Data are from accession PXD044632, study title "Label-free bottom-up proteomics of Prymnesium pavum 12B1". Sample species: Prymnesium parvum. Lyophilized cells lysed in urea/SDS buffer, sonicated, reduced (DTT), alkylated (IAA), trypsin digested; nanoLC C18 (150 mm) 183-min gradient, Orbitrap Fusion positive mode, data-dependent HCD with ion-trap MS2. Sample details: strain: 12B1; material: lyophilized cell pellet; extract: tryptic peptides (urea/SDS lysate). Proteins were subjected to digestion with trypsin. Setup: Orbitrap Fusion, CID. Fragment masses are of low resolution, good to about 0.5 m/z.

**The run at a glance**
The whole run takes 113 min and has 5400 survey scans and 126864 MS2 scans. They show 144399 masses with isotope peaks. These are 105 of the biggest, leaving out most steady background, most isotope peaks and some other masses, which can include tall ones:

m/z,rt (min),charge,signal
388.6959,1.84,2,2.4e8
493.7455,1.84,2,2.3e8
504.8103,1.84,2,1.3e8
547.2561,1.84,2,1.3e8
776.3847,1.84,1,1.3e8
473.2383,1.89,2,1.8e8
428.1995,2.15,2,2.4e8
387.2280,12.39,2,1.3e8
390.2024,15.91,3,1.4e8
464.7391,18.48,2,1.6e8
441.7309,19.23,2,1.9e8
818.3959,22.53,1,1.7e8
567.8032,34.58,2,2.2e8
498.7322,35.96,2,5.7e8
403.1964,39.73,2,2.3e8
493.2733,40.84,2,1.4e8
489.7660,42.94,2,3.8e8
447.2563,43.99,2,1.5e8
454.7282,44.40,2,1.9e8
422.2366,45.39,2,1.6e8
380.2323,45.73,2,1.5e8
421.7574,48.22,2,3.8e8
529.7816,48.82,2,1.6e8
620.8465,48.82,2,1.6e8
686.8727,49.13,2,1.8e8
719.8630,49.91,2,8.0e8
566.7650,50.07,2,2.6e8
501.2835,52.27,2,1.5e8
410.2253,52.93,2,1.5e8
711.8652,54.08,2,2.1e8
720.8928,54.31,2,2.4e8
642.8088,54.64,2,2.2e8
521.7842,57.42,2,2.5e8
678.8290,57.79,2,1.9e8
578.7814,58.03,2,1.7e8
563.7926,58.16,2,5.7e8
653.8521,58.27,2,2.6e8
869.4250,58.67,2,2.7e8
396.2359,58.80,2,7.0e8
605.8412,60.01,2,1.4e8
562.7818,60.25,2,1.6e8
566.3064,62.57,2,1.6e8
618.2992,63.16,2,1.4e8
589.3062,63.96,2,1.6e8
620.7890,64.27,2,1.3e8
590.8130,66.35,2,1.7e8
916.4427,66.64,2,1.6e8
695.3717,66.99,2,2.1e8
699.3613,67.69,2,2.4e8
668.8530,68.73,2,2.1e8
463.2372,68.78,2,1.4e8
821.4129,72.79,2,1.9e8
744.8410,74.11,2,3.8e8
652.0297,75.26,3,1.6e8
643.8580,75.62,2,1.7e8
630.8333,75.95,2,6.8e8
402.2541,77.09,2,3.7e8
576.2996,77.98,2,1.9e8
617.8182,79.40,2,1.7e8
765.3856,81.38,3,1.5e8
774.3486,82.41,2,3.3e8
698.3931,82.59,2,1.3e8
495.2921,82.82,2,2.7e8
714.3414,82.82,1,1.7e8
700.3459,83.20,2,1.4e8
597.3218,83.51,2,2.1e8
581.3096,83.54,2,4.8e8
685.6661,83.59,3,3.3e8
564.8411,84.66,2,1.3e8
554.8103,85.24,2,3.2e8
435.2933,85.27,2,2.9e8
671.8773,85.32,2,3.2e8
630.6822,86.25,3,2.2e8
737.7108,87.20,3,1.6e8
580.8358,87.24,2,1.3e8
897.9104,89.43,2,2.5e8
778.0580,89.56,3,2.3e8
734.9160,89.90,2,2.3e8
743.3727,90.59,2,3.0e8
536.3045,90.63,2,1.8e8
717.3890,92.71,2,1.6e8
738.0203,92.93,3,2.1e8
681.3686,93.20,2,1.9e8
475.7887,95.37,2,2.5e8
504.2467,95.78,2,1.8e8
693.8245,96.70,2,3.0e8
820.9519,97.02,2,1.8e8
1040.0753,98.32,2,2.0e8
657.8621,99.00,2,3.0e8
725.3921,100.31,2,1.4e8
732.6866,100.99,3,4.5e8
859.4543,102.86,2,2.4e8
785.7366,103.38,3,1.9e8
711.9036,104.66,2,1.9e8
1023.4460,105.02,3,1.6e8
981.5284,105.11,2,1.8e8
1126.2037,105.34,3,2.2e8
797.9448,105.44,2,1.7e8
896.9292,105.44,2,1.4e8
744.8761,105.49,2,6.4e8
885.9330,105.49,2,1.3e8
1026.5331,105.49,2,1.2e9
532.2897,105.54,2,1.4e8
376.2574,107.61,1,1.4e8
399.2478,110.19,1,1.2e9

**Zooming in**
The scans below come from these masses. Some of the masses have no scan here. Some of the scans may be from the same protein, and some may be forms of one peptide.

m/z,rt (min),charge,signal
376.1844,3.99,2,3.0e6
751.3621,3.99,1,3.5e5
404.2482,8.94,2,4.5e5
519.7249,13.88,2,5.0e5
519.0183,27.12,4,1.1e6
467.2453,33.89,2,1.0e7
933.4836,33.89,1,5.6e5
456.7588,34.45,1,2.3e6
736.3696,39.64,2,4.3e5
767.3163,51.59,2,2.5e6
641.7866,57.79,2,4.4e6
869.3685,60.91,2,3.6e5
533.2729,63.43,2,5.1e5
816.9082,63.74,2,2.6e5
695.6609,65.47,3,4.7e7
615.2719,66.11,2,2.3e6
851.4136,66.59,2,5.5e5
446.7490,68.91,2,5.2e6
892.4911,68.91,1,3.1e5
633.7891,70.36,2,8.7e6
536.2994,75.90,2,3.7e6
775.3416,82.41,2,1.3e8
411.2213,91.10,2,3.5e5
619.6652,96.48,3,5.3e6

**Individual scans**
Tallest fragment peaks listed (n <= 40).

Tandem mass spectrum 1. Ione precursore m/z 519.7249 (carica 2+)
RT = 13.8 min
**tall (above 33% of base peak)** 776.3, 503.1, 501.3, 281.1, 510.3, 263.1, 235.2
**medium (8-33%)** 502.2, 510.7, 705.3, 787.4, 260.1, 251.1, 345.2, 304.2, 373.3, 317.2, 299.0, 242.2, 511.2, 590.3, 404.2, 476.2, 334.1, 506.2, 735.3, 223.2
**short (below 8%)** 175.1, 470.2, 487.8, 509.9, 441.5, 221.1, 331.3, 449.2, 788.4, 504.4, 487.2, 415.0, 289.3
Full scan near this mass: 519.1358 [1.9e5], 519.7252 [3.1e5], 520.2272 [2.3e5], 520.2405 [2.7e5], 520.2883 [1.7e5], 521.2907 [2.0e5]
Identified fragments: 175.1 is y1; 235.2 is a2; 263.1 is b2; 304.2 is y2; 317.2 is b3-NH3; 334.1 is b3; 449.2 is b4; 470.2 is y8 2+; 506.2 is b5; 510.3 is prec-H2O 2+; 590.3 is y5; 705.3 is y6; 735.3 is b7; 776.3 is y7
Leading candidate: VYADGNDER
Posterior probability: 0.99
Competing matches: n/a

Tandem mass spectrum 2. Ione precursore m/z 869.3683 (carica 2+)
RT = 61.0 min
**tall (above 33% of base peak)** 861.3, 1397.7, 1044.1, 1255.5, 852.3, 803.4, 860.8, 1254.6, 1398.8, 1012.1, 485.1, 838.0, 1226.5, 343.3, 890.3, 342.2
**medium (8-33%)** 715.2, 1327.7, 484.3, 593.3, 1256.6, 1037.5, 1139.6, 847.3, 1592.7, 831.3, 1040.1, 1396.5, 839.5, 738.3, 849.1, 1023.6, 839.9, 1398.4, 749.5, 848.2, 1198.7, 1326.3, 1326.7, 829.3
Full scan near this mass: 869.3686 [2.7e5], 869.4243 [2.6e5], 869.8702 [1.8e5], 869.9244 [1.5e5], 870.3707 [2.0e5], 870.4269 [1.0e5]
Identified fragments: 342.2 is b3; 484.3 is b5; 803.4 is y7; 831.3 is b8-NH3; 860.8 is prec-H2O 2+; 890.3 is y8; 1037.5 is y9; 1254.6 is y11; 1396.5 is y13
Leading candidate: NQVAAGC[Carbamidomethyl]FSGTM[Oxidation]M[Oxidation]GFK
Posterior probability: 0.90
Competing matches: n/a

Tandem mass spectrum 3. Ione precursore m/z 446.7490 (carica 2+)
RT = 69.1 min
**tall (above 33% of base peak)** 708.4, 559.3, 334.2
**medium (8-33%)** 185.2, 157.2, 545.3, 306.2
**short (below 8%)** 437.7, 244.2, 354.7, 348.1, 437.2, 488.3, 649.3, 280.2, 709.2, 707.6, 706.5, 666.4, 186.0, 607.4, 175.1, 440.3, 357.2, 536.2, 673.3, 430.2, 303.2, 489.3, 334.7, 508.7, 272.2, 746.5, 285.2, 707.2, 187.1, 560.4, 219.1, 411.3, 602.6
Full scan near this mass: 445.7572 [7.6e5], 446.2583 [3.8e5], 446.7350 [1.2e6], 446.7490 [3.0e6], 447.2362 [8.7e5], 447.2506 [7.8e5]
Identified fragments: 157.2 is a2; 185.2 is b2; 244.2 is y2; 348.1 is b3; 354.7 is y6 2+; 357.2 is y3; 437.7 is prec-H2O 2+; 488.3 is y4; 489.3 is y4 isotope; 536.2 is b5; 545.3 is y5; 649.3 is b6; 708.4 is y6; 709.2 is y6 isotope
Leading candidate: AIYGMLPK
Posterior probability: 0.99
Competing matches: n/a

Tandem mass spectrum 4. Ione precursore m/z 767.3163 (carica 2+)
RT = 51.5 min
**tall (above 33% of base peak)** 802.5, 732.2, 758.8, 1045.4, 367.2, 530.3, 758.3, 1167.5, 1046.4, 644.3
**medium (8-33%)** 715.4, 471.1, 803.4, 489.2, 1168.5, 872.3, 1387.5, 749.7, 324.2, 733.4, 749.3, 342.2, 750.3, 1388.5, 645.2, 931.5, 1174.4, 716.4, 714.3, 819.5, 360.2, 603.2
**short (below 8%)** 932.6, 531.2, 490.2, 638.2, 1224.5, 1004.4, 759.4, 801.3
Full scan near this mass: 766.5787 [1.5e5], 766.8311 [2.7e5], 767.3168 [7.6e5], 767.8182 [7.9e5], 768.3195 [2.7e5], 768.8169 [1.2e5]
Identified fragments: 342.2 is b3-H2O; 360.2 is b3; 367.2 is y3; 471.1 is b4-H2O; 489.2 is b4; 490.2 is b4 isotope; 530.3 is y4; 531.2 is y4 isotope; 603.2 is b5; 638.2 is y11 2+; 644.3 is y5; 645.2 is y5 isotope; 714.3 is b6-H2O; 715.4 is y6; 716.4 is y6 isotope; 732.2 is b6; 733.4 is b6 isotope; 758.3 is prec-H2O 2+; 801.3 is b7-H2O; 802.5 is y7; 803.4 is y7 isotope; 819.5 is b7; 872.3 is b8-H2O; 931.5 is y8; 932.6 is y8 isotope; 1004.4 is b9; 1045.4 is y9; 1046.4 is y9 isotope; 1167.5 is b10; 1168.5 is b10 isotope; 1174.4 is y10; 1224.5 is b11; 1387.5 is b12; 1388.5 is b12 isotope
Leading candidate: [Formyl]-ETTENESANYGYK
Posterior probability: 0.90
Competing matches: n/a

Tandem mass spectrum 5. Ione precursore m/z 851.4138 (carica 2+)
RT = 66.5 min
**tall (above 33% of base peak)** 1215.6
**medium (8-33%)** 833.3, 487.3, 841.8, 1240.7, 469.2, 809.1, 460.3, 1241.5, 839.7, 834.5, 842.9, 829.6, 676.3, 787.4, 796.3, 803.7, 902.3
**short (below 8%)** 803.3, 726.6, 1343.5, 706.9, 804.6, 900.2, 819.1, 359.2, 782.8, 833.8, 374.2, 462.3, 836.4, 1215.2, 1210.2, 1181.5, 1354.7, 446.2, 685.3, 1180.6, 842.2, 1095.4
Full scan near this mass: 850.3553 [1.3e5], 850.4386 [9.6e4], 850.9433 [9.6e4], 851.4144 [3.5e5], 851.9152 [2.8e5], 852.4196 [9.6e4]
Identified fragments: 469.2 is b5-H2O; 487.3 is b5; 685.3 is b7; 803.3 is y7; 902.3 is y8; 1215.6 is y11
Leading candidate: LSSAQPTDVEDSLSPR
Posterior probability: 0.90
Competing matches: n/a

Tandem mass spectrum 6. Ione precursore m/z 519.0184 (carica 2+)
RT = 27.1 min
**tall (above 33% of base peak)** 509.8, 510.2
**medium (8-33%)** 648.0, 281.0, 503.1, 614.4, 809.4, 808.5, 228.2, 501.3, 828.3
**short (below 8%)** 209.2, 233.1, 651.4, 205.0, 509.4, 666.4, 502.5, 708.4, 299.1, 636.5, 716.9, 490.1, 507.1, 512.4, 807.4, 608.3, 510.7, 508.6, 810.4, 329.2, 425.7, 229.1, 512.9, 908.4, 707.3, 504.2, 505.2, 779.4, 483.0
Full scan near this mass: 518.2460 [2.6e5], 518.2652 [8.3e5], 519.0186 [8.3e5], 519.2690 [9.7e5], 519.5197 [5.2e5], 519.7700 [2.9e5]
Identified fragments: none made
Leading candidate: none found

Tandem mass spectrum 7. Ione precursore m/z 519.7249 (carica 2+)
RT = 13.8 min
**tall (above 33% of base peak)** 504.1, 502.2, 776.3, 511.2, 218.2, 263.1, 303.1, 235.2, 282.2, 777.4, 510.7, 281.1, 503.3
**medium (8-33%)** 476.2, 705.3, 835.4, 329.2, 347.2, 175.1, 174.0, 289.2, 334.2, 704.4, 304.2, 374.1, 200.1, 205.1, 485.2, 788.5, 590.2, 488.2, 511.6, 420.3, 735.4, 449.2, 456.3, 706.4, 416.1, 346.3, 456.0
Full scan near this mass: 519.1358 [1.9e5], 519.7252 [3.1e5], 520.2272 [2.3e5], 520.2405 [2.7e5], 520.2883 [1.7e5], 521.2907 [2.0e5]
The same precursor as scan 1 and at about the same time. Shared peaks include that scan's b3, b4, b7, y1, y2, y5, y6 and y7.
Identified fragments: 175.1 is y1; 235.2 is a2; 263.1 is b2; 304.2 is y2; 334.2 is b3; 449.2 is b4; 488.2 is b5-H2O; 510.7 is prec-H2O 2+; 590.2 is y5; 705.3 is y6; 706.4 is y6 isotope; 735.4 is b7; 776.3 is y7; 777.4 is y7 isotope
Leading candidate: VYADGNDER
Posterior probability: 0.98
Competing matches: n/a

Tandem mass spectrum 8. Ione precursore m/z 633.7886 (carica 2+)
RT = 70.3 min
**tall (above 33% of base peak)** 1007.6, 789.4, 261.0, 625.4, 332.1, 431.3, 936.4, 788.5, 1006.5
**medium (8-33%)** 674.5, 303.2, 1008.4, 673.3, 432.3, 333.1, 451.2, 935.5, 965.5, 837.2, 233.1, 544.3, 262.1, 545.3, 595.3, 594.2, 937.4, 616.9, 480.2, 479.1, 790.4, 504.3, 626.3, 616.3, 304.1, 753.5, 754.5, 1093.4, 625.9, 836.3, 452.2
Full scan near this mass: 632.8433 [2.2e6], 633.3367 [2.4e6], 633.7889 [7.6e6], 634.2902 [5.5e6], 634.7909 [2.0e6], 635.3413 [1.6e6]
Identified fragments: 233.1 is a2; 261.0 is b2; 303.2 is y2; 332.1 is b3; 431.3 is y3; 451.2 is a4; 479.1 is b4; 544.3 is y4; 594.2 is b5; 673.3 is y5; 788.5 is y6; 836.3 is b7; 935.5 is y7; 1006.5 is y8
Leading candidate: MEAFDELQQR
Posterior probability: 0.99
Competing matches: n/a

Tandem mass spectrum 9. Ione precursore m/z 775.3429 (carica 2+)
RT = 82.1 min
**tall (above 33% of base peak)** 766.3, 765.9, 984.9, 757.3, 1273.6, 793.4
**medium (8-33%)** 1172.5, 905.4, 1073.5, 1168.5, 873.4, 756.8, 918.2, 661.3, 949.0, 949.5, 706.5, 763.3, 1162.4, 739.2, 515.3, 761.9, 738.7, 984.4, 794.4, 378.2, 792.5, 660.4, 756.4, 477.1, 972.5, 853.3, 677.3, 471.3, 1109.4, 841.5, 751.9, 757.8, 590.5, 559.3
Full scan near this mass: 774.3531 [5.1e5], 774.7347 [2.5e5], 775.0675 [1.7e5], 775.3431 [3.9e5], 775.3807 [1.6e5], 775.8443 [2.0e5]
Identified fragments: 378.2 is y3; 477.1 is y4; 590.5 is y5; 661.3 is y6; 677.3 is b6; 766.3 is prec-H2O 2+; 873.4 is y8; 1073.5 is b10; 1172.5 is b11
Leading candidate: VLDM[Oxidation]SDPDALVC[Carbamidomethyl]AQ
Posterior probability: 0.90
Competing matches: n/a

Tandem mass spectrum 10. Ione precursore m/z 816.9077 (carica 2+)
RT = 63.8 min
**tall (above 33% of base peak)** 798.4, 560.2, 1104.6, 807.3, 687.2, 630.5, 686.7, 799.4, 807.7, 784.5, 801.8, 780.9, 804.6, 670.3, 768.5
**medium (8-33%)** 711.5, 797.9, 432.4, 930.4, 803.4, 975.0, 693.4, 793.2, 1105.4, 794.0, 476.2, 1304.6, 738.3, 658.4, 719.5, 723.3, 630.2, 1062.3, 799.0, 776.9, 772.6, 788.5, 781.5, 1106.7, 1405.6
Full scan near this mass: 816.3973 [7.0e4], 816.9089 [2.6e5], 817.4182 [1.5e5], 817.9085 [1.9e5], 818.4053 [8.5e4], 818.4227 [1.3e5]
Identified fragments: 432.4 is y4; 658.4 is y6-H2O; 804.6 is y7; 807.7 is prec-H2O 2+; 1104.6 is y10; 1105.4 is y10 isotope; 1304.6 is y12; 1405.6 is y13
Leading candidate: NLTSISNVQEDGTVR
Posterior probability: 0.90
Competing matches: n/a

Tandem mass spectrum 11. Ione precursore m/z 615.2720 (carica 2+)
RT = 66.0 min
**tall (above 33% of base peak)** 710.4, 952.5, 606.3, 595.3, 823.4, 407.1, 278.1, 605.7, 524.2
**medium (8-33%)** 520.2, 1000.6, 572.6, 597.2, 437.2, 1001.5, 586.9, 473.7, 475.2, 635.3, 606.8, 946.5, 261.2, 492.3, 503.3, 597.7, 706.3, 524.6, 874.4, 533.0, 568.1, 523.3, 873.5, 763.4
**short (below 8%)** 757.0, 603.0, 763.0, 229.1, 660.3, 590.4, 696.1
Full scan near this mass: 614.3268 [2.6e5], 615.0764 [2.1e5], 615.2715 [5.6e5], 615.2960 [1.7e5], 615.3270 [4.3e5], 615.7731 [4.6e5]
Identified fragments: 261.2 is b2-NH3; 278.1 is b2; 407.1 is b3; 437.2 is y3; 492.3 is a4; 503.3 is b4-NH3; 520.2 is b4; 524.2 is y4; 595.3 is y5; 606.3 is prec-H2O 2+; 635.3 is b5; 706.3 is b6; 710.4 is y6; 823.4 is y7; 952.5 is y8
Leading candidate: YNELDASFDR
Posterior probability: 0.99
Competing matches: n/a

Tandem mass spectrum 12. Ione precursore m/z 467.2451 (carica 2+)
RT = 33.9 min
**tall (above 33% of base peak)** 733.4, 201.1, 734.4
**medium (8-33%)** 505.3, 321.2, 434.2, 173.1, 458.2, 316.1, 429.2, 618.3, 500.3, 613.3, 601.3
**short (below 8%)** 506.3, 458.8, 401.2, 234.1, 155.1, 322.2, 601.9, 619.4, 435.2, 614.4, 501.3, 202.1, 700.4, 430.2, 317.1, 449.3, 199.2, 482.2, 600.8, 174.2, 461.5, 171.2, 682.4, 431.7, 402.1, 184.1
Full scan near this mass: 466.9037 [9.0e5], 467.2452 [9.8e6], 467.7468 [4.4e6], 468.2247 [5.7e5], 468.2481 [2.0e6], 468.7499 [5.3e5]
Identified fragments: 173.1 is a2; 201.1 is b2; 234.1 is y2; 316.1 is b3; 321.2 is y3; 401.2 is a4; 429.2 is b4; 430.2 is b4 isotope; 434.2 is y4; 435.2 is y4 isotope; 458.2 is prec-H2O 2+; 482.2 is b5-H2O; 500.3 is b5; 501.3 is b5 isotope; 505.3 is y5; 506.3 is y5 isotope; 601.3 is y6-NH3; 613.3 is b6; 614.4 is b6 isotope; 618.3 is y6; 619.4 is y6 isotope; 700.4 is b7; 733.4 is y7; 734.4 is y7 isotope
Leading candidate: AEDLALSSK
Posterior probability: 0.99
Competing matches: n/a

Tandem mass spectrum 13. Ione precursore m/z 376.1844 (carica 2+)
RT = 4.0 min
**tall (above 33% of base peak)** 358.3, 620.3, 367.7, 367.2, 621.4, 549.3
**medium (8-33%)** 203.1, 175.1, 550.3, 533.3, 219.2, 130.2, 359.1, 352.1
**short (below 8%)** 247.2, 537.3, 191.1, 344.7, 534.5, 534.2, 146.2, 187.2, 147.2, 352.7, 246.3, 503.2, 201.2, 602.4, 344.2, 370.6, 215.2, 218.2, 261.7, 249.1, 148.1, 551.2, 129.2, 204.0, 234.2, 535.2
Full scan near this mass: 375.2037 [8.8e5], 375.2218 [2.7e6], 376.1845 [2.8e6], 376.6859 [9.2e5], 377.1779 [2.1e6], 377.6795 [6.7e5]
Identified fragments: 129.2 is y1-H2O; 130.2 is y1-NH3; 147.2 is y1; 191.1 is a2; 218.2 is y2; 219.2 is b2; 367.2 is prec-H2O 2+; 533.3 is y5; 602.4 is y6-H2O; 620.3 is y6
Leading candidate: MSSEVAK
Posterior probability: 0.90
Competing matches: n/a

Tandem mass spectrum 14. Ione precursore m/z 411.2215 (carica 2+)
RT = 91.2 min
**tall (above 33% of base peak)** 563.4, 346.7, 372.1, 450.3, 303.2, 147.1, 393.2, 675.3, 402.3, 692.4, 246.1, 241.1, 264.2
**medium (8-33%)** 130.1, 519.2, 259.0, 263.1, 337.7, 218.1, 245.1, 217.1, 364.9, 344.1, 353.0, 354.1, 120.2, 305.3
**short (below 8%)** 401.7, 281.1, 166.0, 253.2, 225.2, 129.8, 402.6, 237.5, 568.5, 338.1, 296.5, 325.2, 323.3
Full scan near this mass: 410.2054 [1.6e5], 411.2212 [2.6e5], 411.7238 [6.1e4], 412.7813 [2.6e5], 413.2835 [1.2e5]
Identified fragments: 120.2 is imm F; 130.1 is b1; 147.1 is y1; 241.1 is b2-H2O; 246.1 is y2; 259.0 is b2; 303.2 is y3; 337.7 is y6-H2O 2+; 344.1 is a3; 346.7 is y6 2+; 372.1 is b3; 402.3 is prec-H2O 2+; 450.3 is y4; 519.2 is b4; 563.4 is y5; 675.3 is b6; 692.4 is y6
Leading candidate: [Acetyl]-SELFGVK
Posterior probability: 0.99
Competing matches: n/a

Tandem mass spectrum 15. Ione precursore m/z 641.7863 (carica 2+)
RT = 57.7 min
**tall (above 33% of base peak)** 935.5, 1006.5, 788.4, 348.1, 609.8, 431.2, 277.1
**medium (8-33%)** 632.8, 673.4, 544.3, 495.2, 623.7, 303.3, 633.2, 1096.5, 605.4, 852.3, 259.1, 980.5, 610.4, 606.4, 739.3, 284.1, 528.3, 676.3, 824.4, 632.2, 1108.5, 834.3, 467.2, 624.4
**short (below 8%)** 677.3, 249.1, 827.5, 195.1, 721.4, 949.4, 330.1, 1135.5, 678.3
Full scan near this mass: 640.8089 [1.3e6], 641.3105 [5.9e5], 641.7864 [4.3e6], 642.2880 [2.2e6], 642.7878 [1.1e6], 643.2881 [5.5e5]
Compared with scan 8, the neutral mass is about 16.00 Da heavier. Recurring here: scan 8's y2, y3, y4, y5, y6, y7 and y8. Moved by the same mass: scan 8's b2 to 277.1, b3 to 348.1, b4 to 495.2, b7 to 852.3.
Identified fragments: 249.1 is a2; 259.1 is b2-H2O; 277.1 is b2; 303.3 is y2; 330.1 is b3-H2O; 348.1 is b3; 431.2 is y3; 467.2 is a4; 495.2 is b4; 544.3 is y4; 632.8 is prec-H2O 2+; 673.4 is y5; 721.4 is b6-H2O; 739.3 is b6; 788.4 is y6; 824.4 is a7; 834.3 is b7-H2O; 852.3 is b7; 935.5 is y7; 980.5 is b8; 1006.5 is y8; 1108.5 is b9; 1135.5 is y9
Leading candidate: M[Oxidation]EAFDELQQR
Posterior probability: 0.99
Competing matches: n/a

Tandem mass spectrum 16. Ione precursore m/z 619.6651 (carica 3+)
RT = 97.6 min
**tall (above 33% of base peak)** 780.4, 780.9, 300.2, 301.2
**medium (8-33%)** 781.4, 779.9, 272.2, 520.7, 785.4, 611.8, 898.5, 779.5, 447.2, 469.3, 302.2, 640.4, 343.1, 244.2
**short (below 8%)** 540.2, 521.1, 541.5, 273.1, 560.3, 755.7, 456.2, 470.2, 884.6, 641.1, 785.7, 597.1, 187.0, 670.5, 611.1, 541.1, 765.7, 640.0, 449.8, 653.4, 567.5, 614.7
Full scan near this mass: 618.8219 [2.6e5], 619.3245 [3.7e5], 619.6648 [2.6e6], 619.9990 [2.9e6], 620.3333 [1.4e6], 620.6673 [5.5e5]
Identified fragments: none made
Leading candidate: not identified

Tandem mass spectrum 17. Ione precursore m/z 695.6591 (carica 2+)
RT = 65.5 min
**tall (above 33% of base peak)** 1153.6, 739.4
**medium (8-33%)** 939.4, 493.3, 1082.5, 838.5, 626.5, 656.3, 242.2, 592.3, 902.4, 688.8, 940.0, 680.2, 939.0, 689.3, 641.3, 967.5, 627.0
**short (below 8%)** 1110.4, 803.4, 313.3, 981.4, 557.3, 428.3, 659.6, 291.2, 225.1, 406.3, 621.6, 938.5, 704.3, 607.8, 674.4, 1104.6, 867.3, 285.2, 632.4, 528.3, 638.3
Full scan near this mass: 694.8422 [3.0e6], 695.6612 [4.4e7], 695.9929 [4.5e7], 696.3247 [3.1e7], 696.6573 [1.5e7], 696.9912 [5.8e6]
Identified fragments: none made
Leading candidate: unassigned

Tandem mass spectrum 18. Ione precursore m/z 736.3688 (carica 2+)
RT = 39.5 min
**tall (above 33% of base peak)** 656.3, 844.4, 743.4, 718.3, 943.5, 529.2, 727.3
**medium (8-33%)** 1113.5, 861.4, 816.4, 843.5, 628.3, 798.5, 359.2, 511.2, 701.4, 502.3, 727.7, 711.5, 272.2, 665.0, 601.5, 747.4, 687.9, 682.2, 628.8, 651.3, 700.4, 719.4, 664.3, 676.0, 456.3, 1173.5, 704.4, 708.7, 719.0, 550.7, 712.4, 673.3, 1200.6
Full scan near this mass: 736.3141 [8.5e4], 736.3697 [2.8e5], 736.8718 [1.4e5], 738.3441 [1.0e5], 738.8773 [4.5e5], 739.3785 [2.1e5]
Identified fragments: 272.2 is y2; 359.2 is y3; 511.2 is b5-H2O; 529.2 is b5; 628.3 is b6; 651.3 is y12 2+; 656.3 is y6; 727.3 is prec-H2O 2+; 743.4 is y7; 816.4 is b8; 844.4 is y8; 943.5 is y9; 1113.5 is b11; 1173.5 is y11; 1200.6 is b12
Leading candidate: AVQTEVTSPAESPR
Posterior probability: 0.99
Competing matches: n/a

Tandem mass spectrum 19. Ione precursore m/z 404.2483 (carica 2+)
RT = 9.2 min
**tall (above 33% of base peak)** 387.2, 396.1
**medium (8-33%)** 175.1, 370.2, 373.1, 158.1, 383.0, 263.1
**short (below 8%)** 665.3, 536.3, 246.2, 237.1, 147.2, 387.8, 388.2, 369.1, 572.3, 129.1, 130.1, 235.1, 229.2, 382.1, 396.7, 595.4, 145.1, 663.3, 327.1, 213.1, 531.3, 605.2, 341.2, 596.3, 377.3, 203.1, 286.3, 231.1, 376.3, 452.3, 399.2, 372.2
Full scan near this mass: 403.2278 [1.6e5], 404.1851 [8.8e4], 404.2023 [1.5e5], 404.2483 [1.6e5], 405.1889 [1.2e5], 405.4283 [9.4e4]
Identified fragments: none made
Leading candidate: no peptide assigned

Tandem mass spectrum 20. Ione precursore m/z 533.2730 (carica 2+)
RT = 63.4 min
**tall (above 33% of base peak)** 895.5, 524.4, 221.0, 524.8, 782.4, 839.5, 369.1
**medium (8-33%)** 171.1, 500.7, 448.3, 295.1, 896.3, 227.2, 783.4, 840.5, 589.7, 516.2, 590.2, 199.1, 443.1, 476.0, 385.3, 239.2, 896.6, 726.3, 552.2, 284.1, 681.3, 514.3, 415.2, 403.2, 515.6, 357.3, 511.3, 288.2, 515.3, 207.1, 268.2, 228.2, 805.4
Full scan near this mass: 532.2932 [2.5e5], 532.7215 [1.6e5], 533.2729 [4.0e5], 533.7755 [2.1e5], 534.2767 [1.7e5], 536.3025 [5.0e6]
Identified fragments: 171.1 is b2; 284.1 is b3; 385.3 is b4; 448.3 is y7 2+; 514.3 is b5; 524.4 is prec-H2O 2+; 552.2 is y4; 681.3 is y5; 782.4 is y6; 783.4 is y6 isotope; 895.5 is y7
Leading candidate: AVLTEFEEK
Posterior probability: 0.95
Competing matches: n/a

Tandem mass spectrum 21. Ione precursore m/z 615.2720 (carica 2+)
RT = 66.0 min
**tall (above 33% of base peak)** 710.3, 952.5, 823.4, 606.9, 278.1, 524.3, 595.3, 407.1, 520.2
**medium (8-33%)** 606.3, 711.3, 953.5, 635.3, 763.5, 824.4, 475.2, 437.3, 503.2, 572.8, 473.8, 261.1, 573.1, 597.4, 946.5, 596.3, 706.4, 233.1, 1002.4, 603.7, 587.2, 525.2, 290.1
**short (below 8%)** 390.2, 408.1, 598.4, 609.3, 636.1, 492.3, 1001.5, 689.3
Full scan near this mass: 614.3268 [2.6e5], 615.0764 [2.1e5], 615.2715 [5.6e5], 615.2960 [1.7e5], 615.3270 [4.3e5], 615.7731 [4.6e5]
Same precursor as scan 11 and at about the same time. Recurring here: scan 11's b5, b6, y3, y4, y5, y6, y7 and y8.
Identified fragments: 261.1 is b2-NH3; 278.1 is b2; 290.1 is y2; 390.2 is b3-NH3; 407.1 is b3; 408.1 is b3 isotope; 437.3 is y3; 492.3 is a4; 503.2 is b4-NH3; 520.2 is b4; 524.3 is y4; 525.2 is y4 isotope; 595.3 is y5; 596.3 is y5 isotope; 606.3 is prec-H2O 2+; 635.3 is b5; 636.1 is b5 isotope; 689.3 is b6-NH3; 706.4 is b6; 710.3 is y6; 711.3 is y6 isotope; 823.4 is y7; 824.4 is y7 isotope; 952.5 is y8; 953.5 is y8 isotope
Leading candidate: YNELDASFDR
Posterior probability: 0.99
Competing matches: n/a

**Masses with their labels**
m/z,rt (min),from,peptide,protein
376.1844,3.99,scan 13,MSSEVAK,Uncharacterized protein (A0AB34JJA2)
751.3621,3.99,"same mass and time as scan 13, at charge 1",MSSEVAK,Uncharacterized protein (A0AB34JJA2)
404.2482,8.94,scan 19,not assigned,-
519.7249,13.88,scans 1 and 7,VYADGNDER,Uncharacterized protein (A0AB34K8G7)
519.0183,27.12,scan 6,not assigned,-
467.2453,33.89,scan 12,AEDLALSSK,Uncharacterized protein (A0AB34JJA2)
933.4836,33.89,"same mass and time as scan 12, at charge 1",AEDLALSSK,Uncharacterized protein (A0AB34JJA2)
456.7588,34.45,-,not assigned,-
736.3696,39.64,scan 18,AVQTEVTSPAESPR,Tim44-like domain-containing protein (A0AB34JBT2)
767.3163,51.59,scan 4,[Formyl]-ETTENESANYGYK,psbA
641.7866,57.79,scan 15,M[Oxidation]EAFDELQQR,Uncharacterized protein (A0AB34JJA2)
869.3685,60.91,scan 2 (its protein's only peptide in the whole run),NQVAAGC[Carbamidomethyl]FSGTM[Oxidation]M[Oxidation]GFK,NADH dehydrogenase [ubiquinone] 1 alpha subcomplex subunit 11 (A0AB34JEA1) (rests on one peptide)
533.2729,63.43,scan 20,AVLTEFEEK,Uncharacterized protein (A0AB34IXH0)
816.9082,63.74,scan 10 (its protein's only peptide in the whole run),NLTSISNVQEDGTVR,FAD linked oxidase N-terminal domain-containing protein (A0AB34K6Y3) (rests on one peptide)
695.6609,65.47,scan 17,not assigned,-
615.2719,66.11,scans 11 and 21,YNELDASFDR,Coatomer subunit epsilon (A0AB34JQQ5)
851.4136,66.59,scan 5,LSSAQPTDVEDSLSPR,Tim44-like domain-containing protein (A0AB34JBT2)
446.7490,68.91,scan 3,AIYGMLPK,Uncharacterized protein (A0AB34JJA2)
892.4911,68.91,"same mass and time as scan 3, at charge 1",AIYGMLPK,Uncharacterized protein (A0AB34JJA2)
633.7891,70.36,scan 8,MEAFDELQQR,Uncharacterized protein (A0AB34JJA2)
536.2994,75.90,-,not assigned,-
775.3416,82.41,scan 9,VLDM[Oxidation]SDPDALVC[Carbamidomethyl]AQ,Uncharacterized protein (A0AB34JJA2)
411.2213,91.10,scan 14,[Acetyl]-SELFGVK,Coatomer subunit epsilon (A0AB34JQQ5)
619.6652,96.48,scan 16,not assigned,-

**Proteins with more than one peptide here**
- Scans 3, 8, 9, 12, 13 and 15: 5 peptides of Uncharacterized protein (AB1Y20_021636, A0AB34JJA2). These scans cover residues 51-59, 74-80, 132-141, 150-157 and 199-212 of its 212 residues.
- Scans 5 and 18: 2 peptides of Tim44-like domain-containing protein (AB1Y20_002480, A0AB34JBT2). These scans cover residues 33-46 and 86-101 of its 367 residues.
- Scans 11, 14 and 21: 2 peptides of Coatomer subunit epsilon (AB1Y20_017962, A0AB34JQQ5). These scans cover residues 2-8 and 275-284 of its 298 residues.